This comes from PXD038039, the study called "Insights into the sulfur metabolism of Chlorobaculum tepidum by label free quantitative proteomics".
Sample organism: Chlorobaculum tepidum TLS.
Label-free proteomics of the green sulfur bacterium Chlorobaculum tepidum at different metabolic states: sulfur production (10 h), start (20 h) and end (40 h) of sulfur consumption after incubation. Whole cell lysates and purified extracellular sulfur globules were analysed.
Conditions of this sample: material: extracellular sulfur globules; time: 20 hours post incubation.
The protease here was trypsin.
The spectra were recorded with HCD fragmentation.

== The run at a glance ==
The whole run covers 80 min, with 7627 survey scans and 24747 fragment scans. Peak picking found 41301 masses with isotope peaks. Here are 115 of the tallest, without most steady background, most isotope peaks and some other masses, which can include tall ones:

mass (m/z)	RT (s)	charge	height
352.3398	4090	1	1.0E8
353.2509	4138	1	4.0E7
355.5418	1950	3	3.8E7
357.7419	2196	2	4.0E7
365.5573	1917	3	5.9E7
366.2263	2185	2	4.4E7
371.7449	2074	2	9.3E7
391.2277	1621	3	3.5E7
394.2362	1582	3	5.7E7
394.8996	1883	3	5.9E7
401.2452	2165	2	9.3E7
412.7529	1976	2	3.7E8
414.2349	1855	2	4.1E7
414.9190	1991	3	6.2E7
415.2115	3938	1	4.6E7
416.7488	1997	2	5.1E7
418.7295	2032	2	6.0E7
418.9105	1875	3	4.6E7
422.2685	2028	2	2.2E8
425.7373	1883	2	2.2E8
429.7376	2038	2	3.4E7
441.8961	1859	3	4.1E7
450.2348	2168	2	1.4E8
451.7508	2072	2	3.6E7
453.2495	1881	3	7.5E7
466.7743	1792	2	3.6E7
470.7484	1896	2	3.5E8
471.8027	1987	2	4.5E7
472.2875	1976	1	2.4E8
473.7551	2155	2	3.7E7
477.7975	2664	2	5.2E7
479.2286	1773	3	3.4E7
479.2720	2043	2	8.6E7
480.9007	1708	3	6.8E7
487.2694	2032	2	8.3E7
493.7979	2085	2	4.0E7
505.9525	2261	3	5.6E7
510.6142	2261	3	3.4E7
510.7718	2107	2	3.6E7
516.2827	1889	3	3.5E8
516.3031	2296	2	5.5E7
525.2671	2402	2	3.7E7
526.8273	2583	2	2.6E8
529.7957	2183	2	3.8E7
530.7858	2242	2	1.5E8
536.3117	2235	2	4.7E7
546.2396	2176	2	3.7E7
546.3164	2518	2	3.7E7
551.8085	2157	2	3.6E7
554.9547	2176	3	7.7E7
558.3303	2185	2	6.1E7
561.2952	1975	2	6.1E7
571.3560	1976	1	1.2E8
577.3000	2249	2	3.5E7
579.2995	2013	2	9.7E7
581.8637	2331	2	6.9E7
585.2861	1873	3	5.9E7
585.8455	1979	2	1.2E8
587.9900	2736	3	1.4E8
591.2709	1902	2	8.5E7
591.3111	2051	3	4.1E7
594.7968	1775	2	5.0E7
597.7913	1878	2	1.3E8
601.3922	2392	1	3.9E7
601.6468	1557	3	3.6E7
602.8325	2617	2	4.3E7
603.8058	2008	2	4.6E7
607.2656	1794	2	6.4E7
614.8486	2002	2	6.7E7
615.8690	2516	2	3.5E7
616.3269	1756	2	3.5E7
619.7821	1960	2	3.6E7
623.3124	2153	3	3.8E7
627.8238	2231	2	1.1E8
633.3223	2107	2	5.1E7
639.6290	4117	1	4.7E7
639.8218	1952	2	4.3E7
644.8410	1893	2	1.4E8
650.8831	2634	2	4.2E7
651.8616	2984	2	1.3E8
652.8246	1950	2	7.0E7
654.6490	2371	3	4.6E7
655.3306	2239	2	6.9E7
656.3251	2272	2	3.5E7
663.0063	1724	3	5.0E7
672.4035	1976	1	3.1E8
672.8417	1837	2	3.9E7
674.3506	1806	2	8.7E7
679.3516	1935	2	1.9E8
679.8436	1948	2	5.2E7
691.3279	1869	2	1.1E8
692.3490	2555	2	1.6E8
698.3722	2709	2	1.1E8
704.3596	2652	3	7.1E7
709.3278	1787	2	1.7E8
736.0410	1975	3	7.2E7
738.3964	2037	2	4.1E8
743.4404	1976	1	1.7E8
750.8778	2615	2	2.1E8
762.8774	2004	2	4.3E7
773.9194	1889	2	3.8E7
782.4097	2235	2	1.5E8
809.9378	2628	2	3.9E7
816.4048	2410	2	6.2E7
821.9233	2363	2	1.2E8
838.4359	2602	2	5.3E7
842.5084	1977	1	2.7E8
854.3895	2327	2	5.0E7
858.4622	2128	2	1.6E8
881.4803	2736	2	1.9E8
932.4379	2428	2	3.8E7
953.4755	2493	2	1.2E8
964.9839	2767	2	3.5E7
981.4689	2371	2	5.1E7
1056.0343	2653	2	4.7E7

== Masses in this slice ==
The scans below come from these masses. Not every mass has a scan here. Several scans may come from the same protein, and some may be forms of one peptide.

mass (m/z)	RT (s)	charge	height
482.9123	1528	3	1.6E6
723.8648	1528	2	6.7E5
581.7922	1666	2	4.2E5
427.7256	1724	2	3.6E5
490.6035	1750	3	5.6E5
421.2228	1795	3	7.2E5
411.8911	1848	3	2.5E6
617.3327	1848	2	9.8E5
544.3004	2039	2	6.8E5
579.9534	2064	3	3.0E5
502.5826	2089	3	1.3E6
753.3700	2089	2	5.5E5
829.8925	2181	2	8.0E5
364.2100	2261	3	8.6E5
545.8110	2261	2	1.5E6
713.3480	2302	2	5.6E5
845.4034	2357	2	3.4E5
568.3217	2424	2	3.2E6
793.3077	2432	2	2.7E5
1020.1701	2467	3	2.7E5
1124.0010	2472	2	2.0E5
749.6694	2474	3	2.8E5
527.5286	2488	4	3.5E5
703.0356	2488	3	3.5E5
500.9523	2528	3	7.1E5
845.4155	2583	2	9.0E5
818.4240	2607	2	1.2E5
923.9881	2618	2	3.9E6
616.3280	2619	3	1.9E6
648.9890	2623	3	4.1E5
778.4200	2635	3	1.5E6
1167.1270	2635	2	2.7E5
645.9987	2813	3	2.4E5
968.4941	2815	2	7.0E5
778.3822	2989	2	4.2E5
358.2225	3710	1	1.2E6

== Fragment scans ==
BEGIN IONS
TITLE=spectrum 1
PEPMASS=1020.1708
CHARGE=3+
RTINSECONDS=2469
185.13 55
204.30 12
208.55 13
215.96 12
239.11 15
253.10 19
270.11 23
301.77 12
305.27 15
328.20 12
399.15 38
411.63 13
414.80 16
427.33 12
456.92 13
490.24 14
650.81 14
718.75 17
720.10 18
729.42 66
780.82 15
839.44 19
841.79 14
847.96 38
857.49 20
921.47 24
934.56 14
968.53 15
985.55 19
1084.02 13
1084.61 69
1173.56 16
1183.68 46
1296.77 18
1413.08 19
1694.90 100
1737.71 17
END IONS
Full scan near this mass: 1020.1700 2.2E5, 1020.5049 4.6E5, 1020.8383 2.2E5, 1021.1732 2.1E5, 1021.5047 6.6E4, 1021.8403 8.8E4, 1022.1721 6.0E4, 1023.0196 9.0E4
Peptide: IAADGGM[Oxidation]NATLWM[Oxidation]PGDEIVVQQPVRTEK
Assignment confidence: strong
Protein: Protein translocase subunit SecA (secA, Q8KD18)
Peak annotations: 1694.90 [y15]; 1084.61 [y9]; 729.42 [y6]; 185.13 [b2]; 1183.68 [y10]; 399.15 [PGDE internal]; 847.96 [y15(2+)]; 921.47 [y16(2+)]; 270.11 [PGD internal]; 857.49 [y7]; 839.44 [y15-NH3(2+)]; 985.55 [y8]; 1296.77 [y11]

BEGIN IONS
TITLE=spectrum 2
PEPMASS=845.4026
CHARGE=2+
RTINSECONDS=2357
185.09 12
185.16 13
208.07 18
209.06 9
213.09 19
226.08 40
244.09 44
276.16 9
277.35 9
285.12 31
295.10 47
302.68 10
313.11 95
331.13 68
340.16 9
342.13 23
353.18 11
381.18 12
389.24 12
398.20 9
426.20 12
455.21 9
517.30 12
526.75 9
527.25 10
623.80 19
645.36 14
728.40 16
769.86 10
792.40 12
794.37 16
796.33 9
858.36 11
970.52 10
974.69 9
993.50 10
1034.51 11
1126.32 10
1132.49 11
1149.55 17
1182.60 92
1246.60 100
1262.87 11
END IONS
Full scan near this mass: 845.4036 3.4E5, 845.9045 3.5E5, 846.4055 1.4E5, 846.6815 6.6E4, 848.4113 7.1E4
Peptide: ENSLPDEIM[Oxidation]QQIEK
Assignment confidence: very strong
Protein: Protein translocase subunit SecA (secA, Q8KD18)
Peak annotations: 1246.60 [y10]; 313.11 [b3-H2O]; 1182.60 [y10-CH4SO]; 331.13 [b3]; 244.09 [b2]; 226.08 [b2-H2O]; 342.13 [PDE internal]; 623.80 [y10(2+)]; 213.09 [PD internal]; 1149.55 [y9]; 728.40 [y6-CH4SO]; 645.36 [y5]; 389.24 [y3]; 792.40 [y6]; 185.09 [PD-CO internal]; 426.20 [b4-H2O]; 517.30 [y4]; 1034.51 [y8]; 970.52 [y8-CH4SO]; 276.16 [y2]; 455.21 [LPDE internal]

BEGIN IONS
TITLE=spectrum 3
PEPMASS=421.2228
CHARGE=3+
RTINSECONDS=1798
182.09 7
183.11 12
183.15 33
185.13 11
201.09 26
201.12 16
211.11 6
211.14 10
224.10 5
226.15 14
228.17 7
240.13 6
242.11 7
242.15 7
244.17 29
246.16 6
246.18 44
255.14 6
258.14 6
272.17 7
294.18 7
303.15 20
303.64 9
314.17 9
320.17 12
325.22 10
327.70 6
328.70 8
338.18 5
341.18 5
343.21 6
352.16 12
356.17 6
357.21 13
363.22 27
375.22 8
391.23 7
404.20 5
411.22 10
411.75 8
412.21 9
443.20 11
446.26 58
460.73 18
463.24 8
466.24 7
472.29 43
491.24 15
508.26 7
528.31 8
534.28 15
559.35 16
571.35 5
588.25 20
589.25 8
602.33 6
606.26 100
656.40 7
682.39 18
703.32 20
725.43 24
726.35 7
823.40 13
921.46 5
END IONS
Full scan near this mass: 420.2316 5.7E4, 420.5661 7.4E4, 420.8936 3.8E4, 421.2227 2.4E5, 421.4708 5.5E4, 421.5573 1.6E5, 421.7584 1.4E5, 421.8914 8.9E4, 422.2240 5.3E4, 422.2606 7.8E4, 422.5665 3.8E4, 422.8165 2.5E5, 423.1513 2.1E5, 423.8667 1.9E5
Peptide: YRNGDPIAEVK
Assignment confidence: very strong
Protein: Fibrobacter succinogenes major paralogous domain-containing protein (CT0060, Q8KGA8)
Peak annotations: 606.26 [b5]; 446.26 [y4]; 246.18 [y2]; 183.15 [PI-CO internal]; 201.09 [AE internal]; 588.25 [b5-H2O]; 703.32 [b6]; 303.15 [b2-NH3]; 559.35 [y5]; 491.24 [b4]; 357.21 [y3-H2O]; 320.17 [b2]; 352.16 [b6(2+)]; 443.20 [RNGD internal]; 185.13 [IA internal]; 211.14 [PI internal]; 411.22 [PIAE internal]; 314.17 [IAE internal]; 303.64 [b5(2+)]; 375.22 [y3]; 463.24 [a4]; 328.70 [y6(2+)]; 656.40 [y6]; 228.17 [y2-H2O]

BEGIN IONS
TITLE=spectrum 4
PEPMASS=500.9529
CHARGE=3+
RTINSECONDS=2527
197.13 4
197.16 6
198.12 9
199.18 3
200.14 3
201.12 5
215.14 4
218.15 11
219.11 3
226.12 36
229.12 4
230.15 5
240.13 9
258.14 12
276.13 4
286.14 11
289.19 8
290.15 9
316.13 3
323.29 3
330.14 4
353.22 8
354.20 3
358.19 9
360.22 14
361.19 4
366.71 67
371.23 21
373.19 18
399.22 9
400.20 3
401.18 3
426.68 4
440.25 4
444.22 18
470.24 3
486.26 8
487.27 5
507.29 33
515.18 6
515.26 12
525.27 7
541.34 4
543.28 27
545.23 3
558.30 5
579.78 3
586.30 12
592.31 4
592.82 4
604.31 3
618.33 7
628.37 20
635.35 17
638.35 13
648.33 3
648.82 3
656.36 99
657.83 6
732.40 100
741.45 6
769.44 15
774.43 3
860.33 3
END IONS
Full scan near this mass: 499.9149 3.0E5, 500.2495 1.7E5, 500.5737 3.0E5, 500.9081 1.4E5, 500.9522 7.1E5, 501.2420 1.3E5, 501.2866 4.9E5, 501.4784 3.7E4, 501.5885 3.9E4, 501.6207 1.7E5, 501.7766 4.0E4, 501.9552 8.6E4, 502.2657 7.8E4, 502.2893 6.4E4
Peptide: KEIDGLIPQFAAAK
Assignment confidence: very strong
Protein: Peptidyl-prolyl cis-trans isomerase, PpiC-type (CT0203, Q8KFW7)
Peak annotations: 732.40 [y7]; 656.36 [b6]; 366.71 [y7(2+)]; 226.12 [PQ internal]; 507.29 [y5]; 543.28 [b5]; 371.23 [b3]; 628.37 [a6]; 373.19 [PQF internal]; 444.22 [PQFA internal]; 635.35 [y6]; 769.44 [b7]; 360.22 [y4]; 638.35 [b6-H2O]; 515.26 [PQFAA internal]; 258.14 [b2]; 586.30 [PQFAAA internal]; 218.15 [y2]; 286.14 [IDG internal]; 399.22 [IDGL internal]; 198.12 [PQ-CO internal]; 240.13 [b2-H2O]; 358.19 [y7-NH3(2+)]; 290.15 [FAA internal]; 289.19 [y3]; 486.26 [b4]; 353.22 [b3-H2O]; 618.33 [y6-NH3]; 525.27 [b5-H2O]; 741.45 [a7]; 201.12 [y2-NH3]; 230.15 [a2]; 361.19 [FAAA internal]; 229.12 [ID internal]; 276.13 [QF internal]; 219.11 [FA internal]; 354.20 [b3-NH3]; 200.14 [y2-H2O]

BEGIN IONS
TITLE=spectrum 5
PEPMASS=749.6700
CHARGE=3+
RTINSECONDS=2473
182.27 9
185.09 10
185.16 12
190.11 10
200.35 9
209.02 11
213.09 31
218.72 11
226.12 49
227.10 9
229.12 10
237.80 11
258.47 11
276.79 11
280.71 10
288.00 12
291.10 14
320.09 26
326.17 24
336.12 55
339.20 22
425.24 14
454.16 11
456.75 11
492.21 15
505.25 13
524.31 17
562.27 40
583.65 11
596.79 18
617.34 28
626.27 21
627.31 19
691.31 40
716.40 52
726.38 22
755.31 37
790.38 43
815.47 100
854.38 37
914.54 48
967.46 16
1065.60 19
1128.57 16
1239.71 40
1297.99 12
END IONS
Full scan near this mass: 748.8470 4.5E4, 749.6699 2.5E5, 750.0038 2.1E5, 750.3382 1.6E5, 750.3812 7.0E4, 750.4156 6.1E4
Peptide: DGYIDGYGVDPQLVEGM[Oxidation]AGM[Oxidation]K
Assignment confidence: strong
Protein: Peptidyl-prolyl cis-trans isomerase, PpiC-type (CT0203, Q8KFW7)
Peak annotations: 336.12 [b3]; 790.38 [y8-CH4SO]; 691.31 [y7-CH4SO]; 562.27 [y6-CH4SO]; 755.31 [y7]; 854.38 [y8]; 626.27 [y6]; 596.79 [y11(2+)]; 1128.57 [y11-CH4SO]; 967.46 [y9]; 505.25 [y5-CH4SO]
Another precursor seems to contribute: SATPDLVVVGNAISR, 2+, precursor 749.91. Ions: 617.34 [y6]; 716.40 [y7]; 815.47 [y8]; 914.54 [y9]; 1239.71 [y12]

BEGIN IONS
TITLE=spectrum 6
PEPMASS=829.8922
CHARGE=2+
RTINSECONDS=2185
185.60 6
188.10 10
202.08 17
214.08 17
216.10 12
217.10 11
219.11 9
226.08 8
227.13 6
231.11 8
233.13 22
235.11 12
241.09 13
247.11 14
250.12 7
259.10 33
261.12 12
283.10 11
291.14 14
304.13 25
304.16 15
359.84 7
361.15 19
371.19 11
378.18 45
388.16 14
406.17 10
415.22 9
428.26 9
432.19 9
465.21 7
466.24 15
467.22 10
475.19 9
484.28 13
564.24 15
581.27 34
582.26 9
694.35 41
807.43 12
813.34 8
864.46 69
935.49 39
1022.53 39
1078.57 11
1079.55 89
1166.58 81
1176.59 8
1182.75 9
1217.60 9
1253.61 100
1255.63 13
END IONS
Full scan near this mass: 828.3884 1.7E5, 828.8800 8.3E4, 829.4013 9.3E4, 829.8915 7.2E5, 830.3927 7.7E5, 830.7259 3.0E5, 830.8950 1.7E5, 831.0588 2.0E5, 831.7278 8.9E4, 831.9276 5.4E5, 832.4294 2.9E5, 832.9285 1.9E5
Peptide: not identified

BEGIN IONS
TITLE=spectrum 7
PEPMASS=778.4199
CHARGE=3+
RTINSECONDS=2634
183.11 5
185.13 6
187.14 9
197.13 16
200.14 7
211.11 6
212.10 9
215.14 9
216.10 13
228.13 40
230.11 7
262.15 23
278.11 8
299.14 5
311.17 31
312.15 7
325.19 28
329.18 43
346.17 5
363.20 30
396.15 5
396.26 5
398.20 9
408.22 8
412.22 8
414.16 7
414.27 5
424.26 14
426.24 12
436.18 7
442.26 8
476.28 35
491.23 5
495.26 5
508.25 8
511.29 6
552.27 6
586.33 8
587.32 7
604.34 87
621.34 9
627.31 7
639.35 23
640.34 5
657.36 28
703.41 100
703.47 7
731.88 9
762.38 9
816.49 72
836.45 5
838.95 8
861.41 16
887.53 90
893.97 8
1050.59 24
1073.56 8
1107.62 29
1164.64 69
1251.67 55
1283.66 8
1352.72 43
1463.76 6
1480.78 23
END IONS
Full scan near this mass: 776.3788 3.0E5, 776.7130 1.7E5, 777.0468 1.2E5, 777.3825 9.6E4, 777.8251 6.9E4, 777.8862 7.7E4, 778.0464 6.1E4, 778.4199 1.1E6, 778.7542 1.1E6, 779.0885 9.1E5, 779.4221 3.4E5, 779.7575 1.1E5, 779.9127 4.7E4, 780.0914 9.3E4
Peptide: LNTLSQPVQTSGGYALVQLTSR
Assignment confidence: very strong
Protein: Peptidyl-prolyl cis-trans isomerase, PpiC-type (CT0203, Q8KFW7)
Peak annotations: 703.41 [y6]; 887.53 [y8]; 604.34 [y5]; 816.49 [y7]; 1164.64 [y11]; 1251.67 [y12]; 329.18 [b3]; 1352.72 [y13]; 228.13 [b2]; 476.28 [y4]; 311.17 [b3-H2O]; 363.20 [y3]; 1107.62 [y10]; 657.36 [b6]; 325.19 [QPV internal]; 1050.59 [y9]; 262.15 [y2]; 1480.78 [y14]; 639.35 [b6-H2O]; 197.13 [PV internal]; 424.26 [b4-H2O]; 216.10 [NT internal]; 426.24 [LSQP internal]; 731.88 [y14-H2O(2+)]; 215.14 [TL internal]; 187.14 [TL-CO internal]; 212.10 [QT-H2O internal]; 1283.66 [b13]; 838.95 [y16(2+)]; 412.22 [SQPV internal]; 442.26 [b4]; 586.33 [y5-H2O]; 278.11 [GGY internal]; 893.97 [y17-H2O(2+)]; 312.15 [b3-NH3]; 587.32 [y5-NH3]; 230.11 [QT internal]; 200.14 [a2]; 1463.76 [y14-NH3]; 511.29 [b5-H2O]; 211.11 [b2-NH3]; 185.13 [AL internal]; 836.45 [b8-NH3]; 414.27 [a4]; 640.34 [b6-NH3]; 346.17 [y3-NH3]

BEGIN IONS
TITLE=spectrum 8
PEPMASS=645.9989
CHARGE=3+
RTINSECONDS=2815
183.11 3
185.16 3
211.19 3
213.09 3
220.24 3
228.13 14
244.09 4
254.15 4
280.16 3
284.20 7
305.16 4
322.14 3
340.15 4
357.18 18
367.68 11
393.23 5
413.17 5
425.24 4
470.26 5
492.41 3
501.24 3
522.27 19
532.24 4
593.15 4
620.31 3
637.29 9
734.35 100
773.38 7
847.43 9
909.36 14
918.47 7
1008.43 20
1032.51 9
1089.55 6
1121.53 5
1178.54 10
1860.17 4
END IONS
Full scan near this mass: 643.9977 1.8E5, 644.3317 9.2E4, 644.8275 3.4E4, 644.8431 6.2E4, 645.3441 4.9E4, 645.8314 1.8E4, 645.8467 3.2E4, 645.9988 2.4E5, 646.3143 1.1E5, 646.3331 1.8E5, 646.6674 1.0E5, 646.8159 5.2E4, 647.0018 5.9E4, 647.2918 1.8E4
Peptide: INEIYGTLNALPDEAFR
Assignment confidence: very strong
Protein: Protein translocase subunit SecA (secA, Q8KD18)
Peak annotations: 734.35 [y6]; 522.27 [y4]; 357.18 [b3]; 228.13 [b2]; 367.68 [y6(2+)]; 1032.51 [y9]; 847.43 [y7]; 637.29 [y5]; 918.47 [y8]; 773.38 [b7-H2O]; 1089.55 [b10]; 393.23 [y3]; 413.17 [PDEA internal]; 470.26 [b4]; 244.09 [NE internal]; 305.16 [y2-NH3]; 340.15 [b3-NH3]; 322.14 [YGT internal]; 213.09 [PD internal]

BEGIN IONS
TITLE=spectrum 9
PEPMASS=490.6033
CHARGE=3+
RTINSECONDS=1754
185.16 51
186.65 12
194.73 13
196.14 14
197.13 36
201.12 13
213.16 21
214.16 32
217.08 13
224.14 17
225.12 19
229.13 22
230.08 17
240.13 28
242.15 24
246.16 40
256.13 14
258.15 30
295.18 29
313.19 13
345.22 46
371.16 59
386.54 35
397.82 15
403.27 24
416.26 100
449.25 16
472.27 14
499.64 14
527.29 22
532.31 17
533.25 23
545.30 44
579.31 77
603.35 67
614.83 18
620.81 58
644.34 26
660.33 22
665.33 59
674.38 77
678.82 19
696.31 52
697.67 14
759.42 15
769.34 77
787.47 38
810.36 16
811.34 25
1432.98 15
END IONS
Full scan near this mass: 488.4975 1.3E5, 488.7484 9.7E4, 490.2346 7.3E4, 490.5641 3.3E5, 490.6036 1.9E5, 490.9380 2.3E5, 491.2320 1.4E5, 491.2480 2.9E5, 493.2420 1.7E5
Peptide: QLAPGTDLAAEKQK
Assignment confidence: very strong
Protein: Peptidyl-prolyl cis-trans isomerase, PpiC-type (CT0203, Q8KFW7)
Peak annotations: 674.38 [y6]; 579.31 [y11(2+)]; 603.35 [y5]; 371.16 [PGTD internal]; 665.33 [b7-H2O]; 787.47 [y7]; 386.54 [y11(3+)]; 214.16 [a2]; 258.15 [y2-NH3]; 295.18 [b3-H2O]; 242.15 [b2]; 403.27 [y3]; 225.12 [b2-NH3]; 614.83 [y12(2+)]; 532.31 [y4]; 224.14 [b2-H2O]; 449.25 [b5-H2O]; 256.13 [PGT internal]; 313.19 [b3]

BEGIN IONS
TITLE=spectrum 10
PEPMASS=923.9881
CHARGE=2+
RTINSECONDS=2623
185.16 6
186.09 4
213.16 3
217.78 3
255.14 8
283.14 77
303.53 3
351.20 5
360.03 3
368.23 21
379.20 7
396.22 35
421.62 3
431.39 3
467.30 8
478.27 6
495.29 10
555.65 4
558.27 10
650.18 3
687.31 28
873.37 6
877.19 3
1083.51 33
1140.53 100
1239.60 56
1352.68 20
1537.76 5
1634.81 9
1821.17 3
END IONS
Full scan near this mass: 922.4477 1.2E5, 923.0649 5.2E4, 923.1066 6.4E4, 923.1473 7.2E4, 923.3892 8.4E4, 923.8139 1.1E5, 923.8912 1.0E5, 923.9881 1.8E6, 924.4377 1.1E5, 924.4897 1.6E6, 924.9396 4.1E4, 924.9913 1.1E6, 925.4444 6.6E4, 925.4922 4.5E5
Peptide: LVPGQIVGPIADEGYYR
Assignment confidence: very strong
Protein: Peptidyl-prolyl cis-trans isomerase, PpiC-type (CT0203, Q8KFW7)
Peak annotations: 1140.53 [y10]; 283.14 [PGQ internal]; 1239.60 [y11]; 396.22 [PGQI internal]; 1083.51 [y9]; 687.31 [y5]; 1352.68 [y12]; 495.29 [b5]; 558.27 [y4]; 1634.81 [y15]; 467.30 [a5]; 478.27 [b5-NH3]; 873.37 [y7]; 185.16 [a2]; 1537.76 [y14]; 186.09 [GQ internal]; 213.16 [b2]

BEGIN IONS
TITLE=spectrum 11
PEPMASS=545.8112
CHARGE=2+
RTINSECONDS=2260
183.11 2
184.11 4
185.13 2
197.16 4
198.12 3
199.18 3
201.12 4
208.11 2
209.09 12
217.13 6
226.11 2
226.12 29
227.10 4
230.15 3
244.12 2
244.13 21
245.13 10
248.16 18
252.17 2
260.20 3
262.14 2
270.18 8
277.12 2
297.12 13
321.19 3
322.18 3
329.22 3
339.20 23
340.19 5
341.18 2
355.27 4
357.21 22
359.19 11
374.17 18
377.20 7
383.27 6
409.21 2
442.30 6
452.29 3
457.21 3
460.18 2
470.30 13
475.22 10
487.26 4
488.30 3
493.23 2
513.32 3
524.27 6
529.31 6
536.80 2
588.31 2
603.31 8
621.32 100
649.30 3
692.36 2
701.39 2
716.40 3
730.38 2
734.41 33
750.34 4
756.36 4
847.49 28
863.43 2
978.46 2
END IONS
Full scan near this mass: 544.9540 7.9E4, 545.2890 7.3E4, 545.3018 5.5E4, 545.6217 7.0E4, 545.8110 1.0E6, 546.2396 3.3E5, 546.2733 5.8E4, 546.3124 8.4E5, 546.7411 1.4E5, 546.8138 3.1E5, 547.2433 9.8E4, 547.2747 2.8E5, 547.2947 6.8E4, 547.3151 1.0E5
Peptide: DKLIPFETK
Assignment confidence: very strong
Protein: Protein translocase subunit SecA (secA, Q8KD18)
Peak annotations: 621.32 [y5]; 734.41 [y6]; 226.12 [b2-H2O]; 847.49 [y7]; 339.20 [b3-H2O]; 357.21 [b3]; 244.13 [b2]; 374.17 [PFE internal]; 248.16 [y2]; 470.30 [b4]; 359.19 [y3-H2O]; 475.22 [PFET internal]; 245.13 [PF internal]; 603.31 [y5-H2O]; 377.20 [y3]; 217.13 [PF-CO internal]; 524.27 [y4]; 442.30 [a4]; 340.19 [b3-NH3]; 487.26 [IPFE internal]; 355.27 [KLI internal]; 227.10 [b2-NH3]; 329.22 [a3]; 716.40 [y6-H2O]; 230.15 [y2-H2O]; 488.30 [y8(2+)]; 452.29 [b4-H2O]; 536.80 [parent-H2O(2+)]; 277.12 [FE internal]

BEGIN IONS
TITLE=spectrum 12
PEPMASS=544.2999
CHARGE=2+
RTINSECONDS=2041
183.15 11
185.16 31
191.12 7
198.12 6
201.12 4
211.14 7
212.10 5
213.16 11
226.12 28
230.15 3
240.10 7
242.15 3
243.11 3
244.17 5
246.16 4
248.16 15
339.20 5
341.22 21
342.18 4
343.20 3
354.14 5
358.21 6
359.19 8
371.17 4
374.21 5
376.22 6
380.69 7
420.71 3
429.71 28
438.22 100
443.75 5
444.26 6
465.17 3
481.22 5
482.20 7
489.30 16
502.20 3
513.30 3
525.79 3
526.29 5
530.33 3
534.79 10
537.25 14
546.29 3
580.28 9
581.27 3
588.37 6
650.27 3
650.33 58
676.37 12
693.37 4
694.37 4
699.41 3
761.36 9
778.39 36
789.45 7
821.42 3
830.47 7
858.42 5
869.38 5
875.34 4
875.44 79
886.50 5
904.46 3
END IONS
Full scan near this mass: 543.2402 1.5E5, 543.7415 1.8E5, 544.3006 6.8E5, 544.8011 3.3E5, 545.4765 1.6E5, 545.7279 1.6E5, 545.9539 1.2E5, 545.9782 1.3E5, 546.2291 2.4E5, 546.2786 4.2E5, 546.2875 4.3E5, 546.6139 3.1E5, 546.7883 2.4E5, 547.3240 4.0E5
Peptide: VLPQLM[Dioxidation]QAR
Assignment confidence: strong
Protein: Peptidyl-prolyl cis-trans isomerase, PpiC-type (CT0203, Q8KFW7)
Peak annotations: 438.22 [y7(2+)]; 875.44 [y7]; 650.33 [y5]; 778.39 [y6]; 185.16 [a2]; 429.71 [y7-NH3(2+)]; 226.12 [PQ internal]; 537.25 [y4]; 183.15 [LP-CO internal]; 213.16 [b2]; 761.36 [y6-NH3]; 211.14 [LP internal]; 198.12 [PQ-CO internal]; 374.21 [y3]; 339.20 [LPQ internal]; 858.42 [y7-NH3]; 246.16 [y2]; 242.15 [QL internal]

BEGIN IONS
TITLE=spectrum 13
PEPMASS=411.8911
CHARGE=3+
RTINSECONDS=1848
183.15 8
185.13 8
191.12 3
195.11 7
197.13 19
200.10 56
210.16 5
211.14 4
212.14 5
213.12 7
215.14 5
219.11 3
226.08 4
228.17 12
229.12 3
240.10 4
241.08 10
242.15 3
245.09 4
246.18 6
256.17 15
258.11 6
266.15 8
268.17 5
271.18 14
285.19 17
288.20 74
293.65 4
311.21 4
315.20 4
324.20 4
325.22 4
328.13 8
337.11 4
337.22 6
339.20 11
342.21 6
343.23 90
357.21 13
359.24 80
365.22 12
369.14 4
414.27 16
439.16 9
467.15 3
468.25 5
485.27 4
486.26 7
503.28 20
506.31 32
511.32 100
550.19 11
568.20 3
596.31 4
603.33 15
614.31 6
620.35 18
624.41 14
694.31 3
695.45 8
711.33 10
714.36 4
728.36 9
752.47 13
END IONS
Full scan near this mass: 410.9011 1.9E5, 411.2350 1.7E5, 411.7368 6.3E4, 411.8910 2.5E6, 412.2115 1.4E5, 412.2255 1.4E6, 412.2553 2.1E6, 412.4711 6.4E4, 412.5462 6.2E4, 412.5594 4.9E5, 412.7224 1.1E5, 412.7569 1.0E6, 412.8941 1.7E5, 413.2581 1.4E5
Peptide: KVEEQNFAIR
Assignment confidence: very strong
Protein: Protein translocase subunit SecA (secA, Q8KD18)
Peak annotations: 359.24 [y3]; 288.20 [y2]; 506.31 [y4]; 620.35 [y5]; 603.33 [y5-NH3]; 271.18 [y2-NH3]; 357.21 [b3]; 228.17 [b2]; 339.20 [b3-H2O]; 711.33 [b6-NH3]; 728.36 [b6]; 486.26 [b4]; 342.21 [y3-NH3]; 614.31 [b5]; 468.25 [b4-H2O]; 210.16 [b2-H2O]; 596.31 [b5-H2O]; 211.14 [b2-NH3]

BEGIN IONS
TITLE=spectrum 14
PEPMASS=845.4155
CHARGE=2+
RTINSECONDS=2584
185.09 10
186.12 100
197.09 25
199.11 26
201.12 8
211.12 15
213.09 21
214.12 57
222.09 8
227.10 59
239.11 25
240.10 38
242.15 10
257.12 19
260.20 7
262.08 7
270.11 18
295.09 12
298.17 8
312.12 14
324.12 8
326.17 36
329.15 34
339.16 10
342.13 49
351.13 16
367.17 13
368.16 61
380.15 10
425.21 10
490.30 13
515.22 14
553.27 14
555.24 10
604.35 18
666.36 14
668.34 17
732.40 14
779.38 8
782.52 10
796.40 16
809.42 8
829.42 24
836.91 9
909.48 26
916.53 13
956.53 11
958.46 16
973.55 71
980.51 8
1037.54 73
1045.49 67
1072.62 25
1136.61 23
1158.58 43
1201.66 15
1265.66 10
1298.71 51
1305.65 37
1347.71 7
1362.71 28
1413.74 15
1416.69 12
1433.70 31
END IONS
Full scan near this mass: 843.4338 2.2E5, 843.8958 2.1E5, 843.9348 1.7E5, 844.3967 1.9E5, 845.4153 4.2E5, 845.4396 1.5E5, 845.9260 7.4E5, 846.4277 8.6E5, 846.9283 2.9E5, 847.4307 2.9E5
Peptide: QQQFLSEYLQSYR
Assignment confidence: very strong
Protein: Peptidyl-prolyl cis-trans isomerase, PpiC-type (CT0203, Q8KFW7)
Peak annotations: 1045.49 [y8]; 368.16 [b3-NH3]; 1158.58 [y9]; 240.10 [b2-NH3]; 1305.65 [y10]; 1433.70 [y11]; 239.11 [b2-H2O]; 829.42 [y6]; 257.12 [b2]; 958.46 [y7]; 553.27 [y4]; 515.22 [b4-NH3]; 666.36 [y5]; 367.17 [b3-H2O]; 1416.69 [y11-NH3]; 425.21 [y3]; 380.15 [SEY internal]
Another precursor seems to contribute: NVDPEVGALQNM[Oxidation]FLK, 2+, precursor 845.93. Ions: 214.12 [b2]; 260.20 [y2]; 329.15 [b3]; 555.24 [b5]; 668.34 [y5]; 796.40 [y6]; 909.48 [y7]; 1037.54 [y9]; 1136.61 [y10]; 1265.66 [y11]; 1362.71 [y12]

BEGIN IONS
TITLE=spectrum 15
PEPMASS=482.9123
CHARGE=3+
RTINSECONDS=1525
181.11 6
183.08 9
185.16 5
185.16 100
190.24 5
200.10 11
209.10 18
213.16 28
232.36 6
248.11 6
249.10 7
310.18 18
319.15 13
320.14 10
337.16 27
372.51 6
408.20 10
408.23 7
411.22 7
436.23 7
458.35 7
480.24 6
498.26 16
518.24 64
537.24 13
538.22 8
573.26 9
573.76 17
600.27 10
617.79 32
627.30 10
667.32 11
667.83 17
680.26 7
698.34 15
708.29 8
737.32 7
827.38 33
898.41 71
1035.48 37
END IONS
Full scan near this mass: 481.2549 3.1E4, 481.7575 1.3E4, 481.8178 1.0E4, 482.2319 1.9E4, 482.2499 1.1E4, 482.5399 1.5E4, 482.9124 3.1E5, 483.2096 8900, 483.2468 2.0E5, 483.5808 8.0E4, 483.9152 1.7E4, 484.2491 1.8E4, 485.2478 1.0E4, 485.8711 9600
Peptide: LVAQHAEAESTYK
Assignment confidence: very strong
Protein: Protein translocase subunit SecA (secA, Q8KD18)
Peak annotations: 185.16 [a2]; 898.41 [y8]; 518.24 [y9(2+)]; 1035.48 [y9]; 827.38 [y7]; 617.79 [y11(2+)]; 213.16 [b2]; 337.16 [AQH internal]; 209.10 [HA internal]; 310.18 [y2]; 667.83 [y12(2+) iso1]; 573.76 [y10-NH3(2+)]; 498.26 [y4]; 698.34 [y6]; 667.32 [y12(2+)]; 200.10 [AQ internal]; 408.20 [AQHA internal]; 627.30 [y5]; 573.26 [y10-H2O(2+)]; 436.23 [VAQH internal]; 411.22 [y3]; 181.11 [HA-CO internal]; 480.24 [y4-H2O]

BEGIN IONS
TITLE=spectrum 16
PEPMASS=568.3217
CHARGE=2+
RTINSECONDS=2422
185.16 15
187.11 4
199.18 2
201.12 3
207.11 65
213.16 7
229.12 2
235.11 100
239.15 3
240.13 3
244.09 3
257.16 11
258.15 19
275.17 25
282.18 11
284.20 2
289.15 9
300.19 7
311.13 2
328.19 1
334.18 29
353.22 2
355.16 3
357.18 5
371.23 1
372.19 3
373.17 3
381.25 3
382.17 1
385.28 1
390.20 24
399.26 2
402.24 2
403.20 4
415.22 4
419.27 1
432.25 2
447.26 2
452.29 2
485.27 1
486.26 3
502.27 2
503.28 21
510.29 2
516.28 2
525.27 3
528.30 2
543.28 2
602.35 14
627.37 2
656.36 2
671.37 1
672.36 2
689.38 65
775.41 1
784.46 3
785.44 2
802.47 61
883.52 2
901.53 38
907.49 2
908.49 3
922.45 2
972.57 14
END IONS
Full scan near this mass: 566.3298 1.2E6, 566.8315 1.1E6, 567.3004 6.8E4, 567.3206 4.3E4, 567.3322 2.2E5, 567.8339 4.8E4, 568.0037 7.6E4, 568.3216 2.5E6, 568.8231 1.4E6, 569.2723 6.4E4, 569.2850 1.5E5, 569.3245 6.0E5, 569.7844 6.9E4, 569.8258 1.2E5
Peptide: YAVLSVIDQK
Assignment confidence: very strong
Protein: Protein translocase subunit SecA (secA, Q8KD18)
Peak annotations: 235.11 [b2]; 689.38 [y6]; 207.11 [a2]; 802.47 [y7]; 901.53 [y8]; 334.18 [b3]; 275.17 [y2]; 390.20 [y3]; 503.28 [y4]; 258.15 [y2-NH3]; 185.16 [VL-CO internal]; 972.57 [y9]; 602.35 [y5]; 257.16 [y2-H2O]; 282.18 [VLS-H2O internal]; 213.16 [VL internal]; 300.19 [VLS internal]; 357.18 [IDQ internal]; 415.22 [SVID internal]; 187.11 [SV internal]; 373.17 [y3-NH3]; 244.09 [DQ internal]; 372.19 [y3-H2O]; 784.46 [y7-H2O]; 486.26 [y4-NH3]; 201.12 [LS internal]; 672.36 [y6-NH3]; 229.12 [ID internal]; 785.44 [y7-NH3]; 399.26 [VLSV internal]; 516.28 [b5-H2O]; 284.20 [AVL internal]; 883.52 [y8-H2O]; 447.26 [b4]; 328.19 [VID internal]; 371.23 [AVLS internal]; 671.37 [y6-H2O]; 419.27 [a4]; 485.27 [y4-H2O]

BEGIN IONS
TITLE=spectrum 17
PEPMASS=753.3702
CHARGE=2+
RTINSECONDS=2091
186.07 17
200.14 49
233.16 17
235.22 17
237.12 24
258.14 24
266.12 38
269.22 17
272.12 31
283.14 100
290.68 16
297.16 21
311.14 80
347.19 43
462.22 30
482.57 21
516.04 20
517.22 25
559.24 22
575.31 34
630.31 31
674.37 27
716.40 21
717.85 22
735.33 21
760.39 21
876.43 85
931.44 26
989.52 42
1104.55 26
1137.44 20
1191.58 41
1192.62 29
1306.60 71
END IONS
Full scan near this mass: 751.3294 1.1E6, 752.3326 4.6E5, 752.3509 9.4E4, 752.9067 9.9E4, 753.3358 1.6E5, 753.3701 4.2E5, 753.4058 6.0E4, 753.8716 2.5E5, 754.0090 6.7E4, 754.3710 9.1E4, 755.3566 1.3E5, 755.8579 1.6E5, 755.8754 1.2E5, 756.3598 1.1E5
Peptide: AKDSDISDVLDAEK
Assignment confidence: very strong
Protein: Peptidyl-prolyl cis-trans isomerase, PpiC-type (CT0203, Q8KFW7)
Peak annotations: 876.43 [y8]; 1306.60 [y12]; 200.14 [b2]; 347.19 [y3]; 989.52 [y9]; 1191.58 [y11]; 575.31 [y5]; 630.31 [b6]; 462.22 [y4]; 674.37 [y6]; 1104.55 [y10]; 931.44 [b9]; 517.22 [b5]; 258.14 [y2-H2O]; 717.85 [y13(2+)]; 297.16 [b3-H2O]

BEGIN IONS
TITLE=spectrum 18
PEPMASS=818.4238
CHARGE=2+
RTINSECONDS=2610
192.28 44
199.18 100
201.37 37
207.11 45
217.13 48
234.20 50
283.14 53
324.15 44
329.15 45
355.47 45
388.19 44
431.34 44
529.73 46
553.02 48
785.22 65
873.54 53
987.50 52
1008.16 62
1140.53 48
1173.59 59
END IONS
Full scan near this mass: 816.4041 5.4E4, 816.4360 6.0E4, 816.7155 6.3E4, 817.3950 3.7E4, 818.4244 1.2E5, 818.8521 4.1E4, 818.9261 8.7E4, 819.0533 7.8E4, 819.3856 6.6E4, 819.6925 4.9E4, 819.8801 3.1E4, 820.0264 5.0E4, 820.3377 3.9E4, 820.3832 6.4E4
Peptide: not identified

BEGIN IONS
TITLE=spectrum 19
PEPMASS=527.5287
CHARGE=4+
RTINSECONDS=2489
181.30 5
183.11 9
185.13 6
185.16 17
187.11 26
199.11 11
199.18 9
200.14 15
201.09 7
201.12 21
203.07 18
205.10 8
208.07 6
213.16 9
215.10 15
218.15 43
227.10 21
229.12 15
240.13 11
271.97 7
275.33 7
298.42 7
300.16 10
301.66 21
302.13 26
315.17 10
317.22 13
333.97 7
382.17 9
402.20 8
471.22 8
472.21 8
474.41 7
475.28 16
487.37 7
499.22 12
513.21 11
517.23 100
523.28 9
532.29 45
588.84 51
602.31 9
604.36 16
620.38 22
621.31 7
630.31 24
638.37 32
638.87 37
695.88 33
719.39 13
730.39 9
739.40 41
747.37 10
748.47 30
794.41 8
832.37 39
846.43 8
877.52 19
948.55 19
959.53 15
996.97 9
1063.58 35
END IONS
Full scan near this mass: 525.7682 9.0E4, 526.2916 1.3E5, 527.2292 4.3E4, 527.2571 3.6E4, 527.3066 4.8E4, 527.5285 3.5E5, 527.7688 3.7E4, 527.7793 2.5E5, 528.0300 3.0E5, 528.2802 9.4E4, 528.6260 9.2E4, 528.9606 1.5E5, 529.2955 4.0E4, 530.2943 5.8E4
Compared with scan 17, this peptide measures about 601.36 Da heavier. The peaks in common include that scan's b2, b5 and b6. Moved by the same mass: scan 17's y3 to 948.55 (y9 here), y4 to 1063.58 (y10 here).
Peptide: AKDSDISDVLDAEKGFVVAK
Assignment confidence: very strong
Protein: Peptidyl-prolyl cis-trans isomerase, PpiC-type (CT0203, Q8KFW7)
Peak annotations: 517.23 [b5]; 588.84 [y11(2+)]; 532.29 [y10(2+)]; 218.15 [y2]; 739.40 [y14(2+)]; 832.37 [b8]; 638.87 [y12(2+) iso1]; 1063.58 [y10]; 695.88 [y13(2+)]; 638.37 [y12(2+)]; 748.47 [y7]; 302.13 [SDV internal]; 187.11 [DV-CO internal]; 630.31 [b6]; 620.38 [y6]; 201.12 [y2-NH3]; 877.52 [y8]; 948.55 [y9]; 203.07 [DS internal]; 185.16 [VL-CO internal]; 215.10 [DV internal]; 200.14 [b2]; 229.12 [DI internal]; 317.22 [y3]; 499.22 [b5-H2O]; 315.17 [b3]; 300.16 [LDA internal]; 602.31 [a6]; 523.28 [y10-H2O(2+)]; 183.11 [b2-NH3]; 730.39 [y14-H2O(2+)]; 213.16 [VL internal]; 402.20 [b4]; 205.10 [GF internal]; 201.09 [AE internal]

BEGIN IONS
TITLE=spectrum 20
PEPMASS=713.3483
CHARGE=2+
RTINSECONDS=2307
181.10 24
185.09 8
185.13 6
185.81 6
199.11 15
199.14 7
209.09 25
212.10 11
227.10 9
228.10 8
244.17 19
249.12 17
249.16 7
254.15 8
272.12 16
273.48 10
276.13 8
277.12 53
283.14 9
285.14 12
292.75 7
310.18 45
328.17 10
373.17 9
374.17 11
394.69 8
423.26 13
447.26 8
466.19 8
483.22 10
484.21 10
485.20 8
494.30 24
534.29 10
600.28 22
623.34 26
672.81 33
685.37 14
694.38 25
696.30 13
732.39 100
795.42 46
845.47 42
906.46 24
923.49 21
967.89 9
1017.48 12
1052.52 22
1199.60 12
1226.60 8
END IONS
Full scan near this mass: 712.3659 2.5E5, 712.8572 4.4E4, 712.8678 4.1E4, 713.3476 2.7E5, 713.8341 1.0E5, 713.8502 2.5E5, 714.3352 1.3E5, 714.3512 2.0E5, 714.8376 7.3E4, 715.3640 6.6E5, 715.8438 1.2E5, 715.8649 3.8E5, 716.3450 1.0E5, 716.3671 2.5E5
Peptide: EPFEQTAEALYK
Assignment confidence: very strong
Protein: Protein translocase subunit SecA (secA, Q8KD18)
Peak annotations: 795.42 [y7]; 310.18 [y2]; 623.34 [y5]; 209.09 [b2-H2O]; 694.38 [y6]; 906.46 [y8-NH3]; 494.30 [y4]; 1052.52 [y9]; 923.49 [y8]; 272.12 [AEA internal]; 199.11 [a2]; 423.26 [y3]; 1199.60 [y10]; 374.17 [b3]; 373.17 [TAEA internal]; 227.10 [b2]; 485.20 [b4-H2O]

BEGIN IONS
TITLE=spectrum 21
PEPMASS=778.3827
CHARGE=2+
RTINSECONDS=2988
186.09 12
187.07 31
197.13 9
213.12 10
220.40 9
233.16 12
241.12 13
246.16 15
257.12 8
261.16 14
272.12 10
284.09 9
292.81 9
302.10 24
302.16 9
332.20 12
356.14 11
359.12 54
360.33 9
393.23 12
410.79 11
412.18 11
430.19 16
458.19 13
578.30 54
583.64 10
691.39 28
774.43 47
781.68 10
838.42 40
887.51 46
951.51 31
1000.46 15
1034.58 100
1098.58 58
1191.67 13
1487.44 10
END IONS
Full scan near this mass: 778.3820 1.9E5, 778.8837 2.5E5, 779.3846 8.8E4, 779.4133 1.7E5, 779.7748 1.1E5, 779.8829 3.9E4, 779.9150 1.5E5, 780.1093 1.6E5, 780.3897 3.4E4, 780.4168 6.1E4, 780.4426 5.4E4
Peptide: DADGVFLM[Oxidation]LGQFAR
Assignment confidence: very strong
Protein: Fibrobacter succinogenes major paralogous domain-containing protein (CT0060, Q8KGA8)
Peak annotations: 1034.58 [y9-CH4SO]; 1098.58 [y9]; 359.12 [b4]; 578.30 [y5]; 774.43 [y7-CH4SO]; 887.51 [y8-CH4SO]; 838.42 [y7]; 187.07 [b2]; 951.51 [y8]; 691.39 [y6]; 302.10 [b3]; 430.19 [a5]; 246.16 [y2]; 261.16 [FL internal]; 458.19 [b5]; 233.16 [FL-CO internal]; 393.23 [y3]; 186.09 [GQ internal]; 272.12 [DGV internal]; 284.09 [b3-H2O]

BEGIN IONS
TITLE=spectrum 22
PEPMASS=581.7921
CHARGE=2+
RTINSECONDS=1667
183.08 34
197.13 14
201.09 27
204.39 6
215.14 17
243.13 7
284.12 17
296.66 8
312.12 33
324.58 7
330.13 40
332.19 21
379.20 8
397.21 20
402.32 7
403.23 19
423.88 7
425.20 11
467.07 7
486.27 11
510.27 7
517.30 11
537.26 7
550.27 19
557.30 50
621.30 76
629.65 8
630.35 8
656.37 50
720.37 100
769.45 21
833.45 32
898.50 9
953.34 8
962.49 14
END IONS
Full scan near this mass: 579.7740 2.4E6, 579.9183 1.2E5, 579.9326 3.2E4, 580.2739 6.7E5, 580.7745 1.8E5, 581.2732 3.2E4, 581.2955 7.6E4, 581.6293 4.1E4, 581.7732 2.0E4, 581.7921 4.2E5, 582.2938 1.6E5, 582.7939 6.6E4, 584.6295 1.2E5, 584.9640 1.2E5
Peptide: EAEIVAM[Oxidation]AGQK
Assignment confidence: very strong
Protein: Protein translocase subunit SecA (secA, Q8KD18)
Peak annotations: 720.37 [y7]; 621.30 [y6]; 656.37 [y7-CH4SO]; 557.30 [y6-CH4SO]; 330.13 [b3]; 183.08 [b2-H2O]; 312.12 [b3-H2O]; 833.45 [y8]; 201.09 [b2]; 769.45 [y8-CH4SO]; 332.19 [y3]; 403.23 [y4]; 550.27 [y5]; 215.14 [EI-CO internal]; 962.49 [y9]; 425.20 [b4-H2O]; 486.27 [y5-CH4SO]; 898.50 [y9-CH4SO]; 243.13 [EI internal]

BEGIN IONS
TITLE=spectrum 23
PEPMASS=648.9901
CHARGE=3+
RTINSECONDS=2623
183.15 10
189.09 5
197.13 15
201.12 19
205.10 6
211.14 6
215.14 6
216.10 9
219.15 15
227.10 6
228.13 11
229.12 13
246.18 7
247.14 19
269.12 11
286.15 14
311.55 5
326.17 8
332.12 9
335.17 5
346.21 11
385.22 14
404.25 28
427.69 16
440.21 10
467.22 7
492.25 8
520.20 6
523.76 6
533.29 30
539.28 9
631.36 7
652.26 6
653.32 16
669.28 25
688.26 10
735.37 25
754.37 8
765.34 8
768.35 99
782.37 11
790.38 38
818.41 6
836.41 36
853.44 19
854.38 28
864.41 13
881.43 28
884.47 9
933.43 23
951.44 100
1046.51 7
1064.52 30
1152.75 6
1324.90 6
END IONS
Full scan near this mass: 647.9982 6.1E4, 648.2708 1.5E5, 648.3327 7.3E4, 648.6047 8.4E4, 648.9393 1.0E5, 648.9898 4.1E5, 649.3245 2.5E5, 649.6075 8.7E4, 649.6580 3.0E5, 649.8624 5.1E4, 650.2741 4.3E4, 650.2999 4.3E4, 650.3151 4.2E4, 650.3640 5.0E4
Peptide: unknown

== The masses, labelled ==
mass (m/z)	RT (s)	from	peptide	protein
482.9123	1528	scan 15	LVAQHAEAESTYK	secA
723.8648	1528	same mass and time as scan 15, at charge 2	LVAQHAEAESTYK	secA
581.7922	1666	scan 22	EAEIVAM[Oxidation]AGQK	secA
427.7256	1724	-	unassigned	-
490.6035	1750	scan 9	QLAPGTDLAAEKQK	Peptidyl-prolyl cis-trans isomerase, PpiC-type (Q8KFW7)
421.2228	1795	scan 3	YRNGDPIAEVK	Fibrobacter succinogenes major paralogous domain-containing protein (Q8KGA8)
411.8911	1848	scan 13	KVEEQNFAIR	secA
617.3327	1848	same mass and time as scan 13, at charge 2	KVEEQNFAIR	secA
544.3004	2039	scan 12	VLPQLM[Dioxidation]QAR	Peptidyl-prolyl cis-trans isomerase, PpiC-type (Q8KFW7)
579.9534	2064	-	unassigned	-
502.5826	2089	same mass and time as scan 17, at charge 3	AKDSDISDVLDAEK	Peptidyl-prolyl cis-trans isomerase, PpiC-type (Q8KFW7)
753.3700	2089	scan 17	AKDSDISDVLDAEK	Peptidyl-prolyl cis-trans isomerase, PpiC-type (Q8KFW7)
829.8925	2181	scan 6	unassigned	-
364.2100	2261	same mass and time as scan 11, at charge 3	DKLIPFETK	secA
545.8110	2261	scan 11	DKLIPFETK	secA
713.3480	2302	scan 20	EPFEQTAEALYK	secA
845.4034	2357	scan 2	ENSLPDEIM[Oxidation]QQIEK	secA
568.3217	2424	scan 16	YAVLSVIDQK	secA
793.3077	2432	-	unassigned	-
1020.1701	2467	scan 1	IAADGGM[Oxidation]NATLWM[Oxidation]PGDEIVVQQPVRTEK	secA
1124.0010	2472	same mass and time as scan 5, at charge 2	DGYIDGYGVDPQLVEGM[Oxidation]AGM[Oxidation]K	Peptidyl-prolyl cis-trans isomerase, PpiC-type (Q8KFW7)
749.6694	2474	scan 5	DGYIDGYGVDPQLVEGM[Oxidation]AGM[Oxidation]K	Peptidyl-prolyl cis-trans isomerase, PpiC-type (Q8KFW7)
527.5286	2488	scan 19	AKDSDISDVLDAEKGFVVAK	Peptidyl-prolyl cis-trans isomerase, PpiC-type (Q8KFW7)
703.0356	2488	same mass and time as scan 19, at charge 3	AKDSDISDVLDAEKGFVVAK	Peptidyl-prolyl cis-trans isomerase, PpiC-type (Q8KFW7)
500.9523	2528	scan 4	KEIDGLIPQFAAAK	Peptidyl-prolyl cis-trans isomerase, PpiC-type (Q8KFW7)
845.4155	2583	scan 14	QQQFLSEYLQSYR	Peptidyl-prolyl cis-trans isomerase, PpiC-type (Q8KFW7)
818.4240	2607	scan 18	unassigned	-
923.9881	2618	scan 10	LVPGQIVGPIADEGYYR	Peptidyl-prolyl cis-trans isomerase, PpiC-type (Q8KFW7)
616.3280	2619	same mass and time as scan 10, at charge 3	LVPGQIVGPIADEGYYR	Peptidyl-prolyl cis-trans isomerase, PpiC-type (Q8KFW7)
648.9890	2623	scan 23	unassigned	-
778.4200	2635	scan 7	LNTLSQPVQTSGGYALVQLTSR	Peptidyl-prolyl cis-trans isomerase, PpiC-type (Q8KFW7)
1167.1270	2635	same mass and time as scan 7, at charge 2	LNTLSQPVQTSGGYALVQLTSR	Peptidyl-prolyl cis-trans isomerase, PpiC-type (Q8KFW7)
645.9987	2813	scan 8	INEIYGTLNALPDEAFR	secA
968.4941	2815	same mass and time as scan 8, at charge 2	INEIYGTLNALPDEAFR	secA
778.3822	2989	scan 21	DADGVFLM[Oxidation]LGQFAR	Fibrobacter succinogenes major paralogous domain-containing protein (Q8KGA8)
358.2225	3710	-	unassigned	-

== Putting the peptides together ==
- Scans 1, 2, 8, 11, 13, 15, 16, 20 and 22: 9 peptides of Protein translocase subunit SecA (secA, Q8KD18). These scans cover residues 27-43, 55-63, 637-647, 754-763, 843-854, 864-887 and 967-1007 of its 1031 residues.
- Scans 3 and 21: 2 peptides of Fibrobacter succinogenes major paralogous domain-containing protein (CT0060, Q8KGA8). These scans cover residues 62-72 and 171-184 of its 226 residues.
- Scans 4, 5, 7, 9, 10, 12, 14, 17 and 19: 9 peptides of Peptidyl-prolyl cis-trans isomerase, PpiC-type (CT0203, Q8KFW7). These scans cover residues 264-277, 316-332, 524-543 and 613-691 of its 700 residues.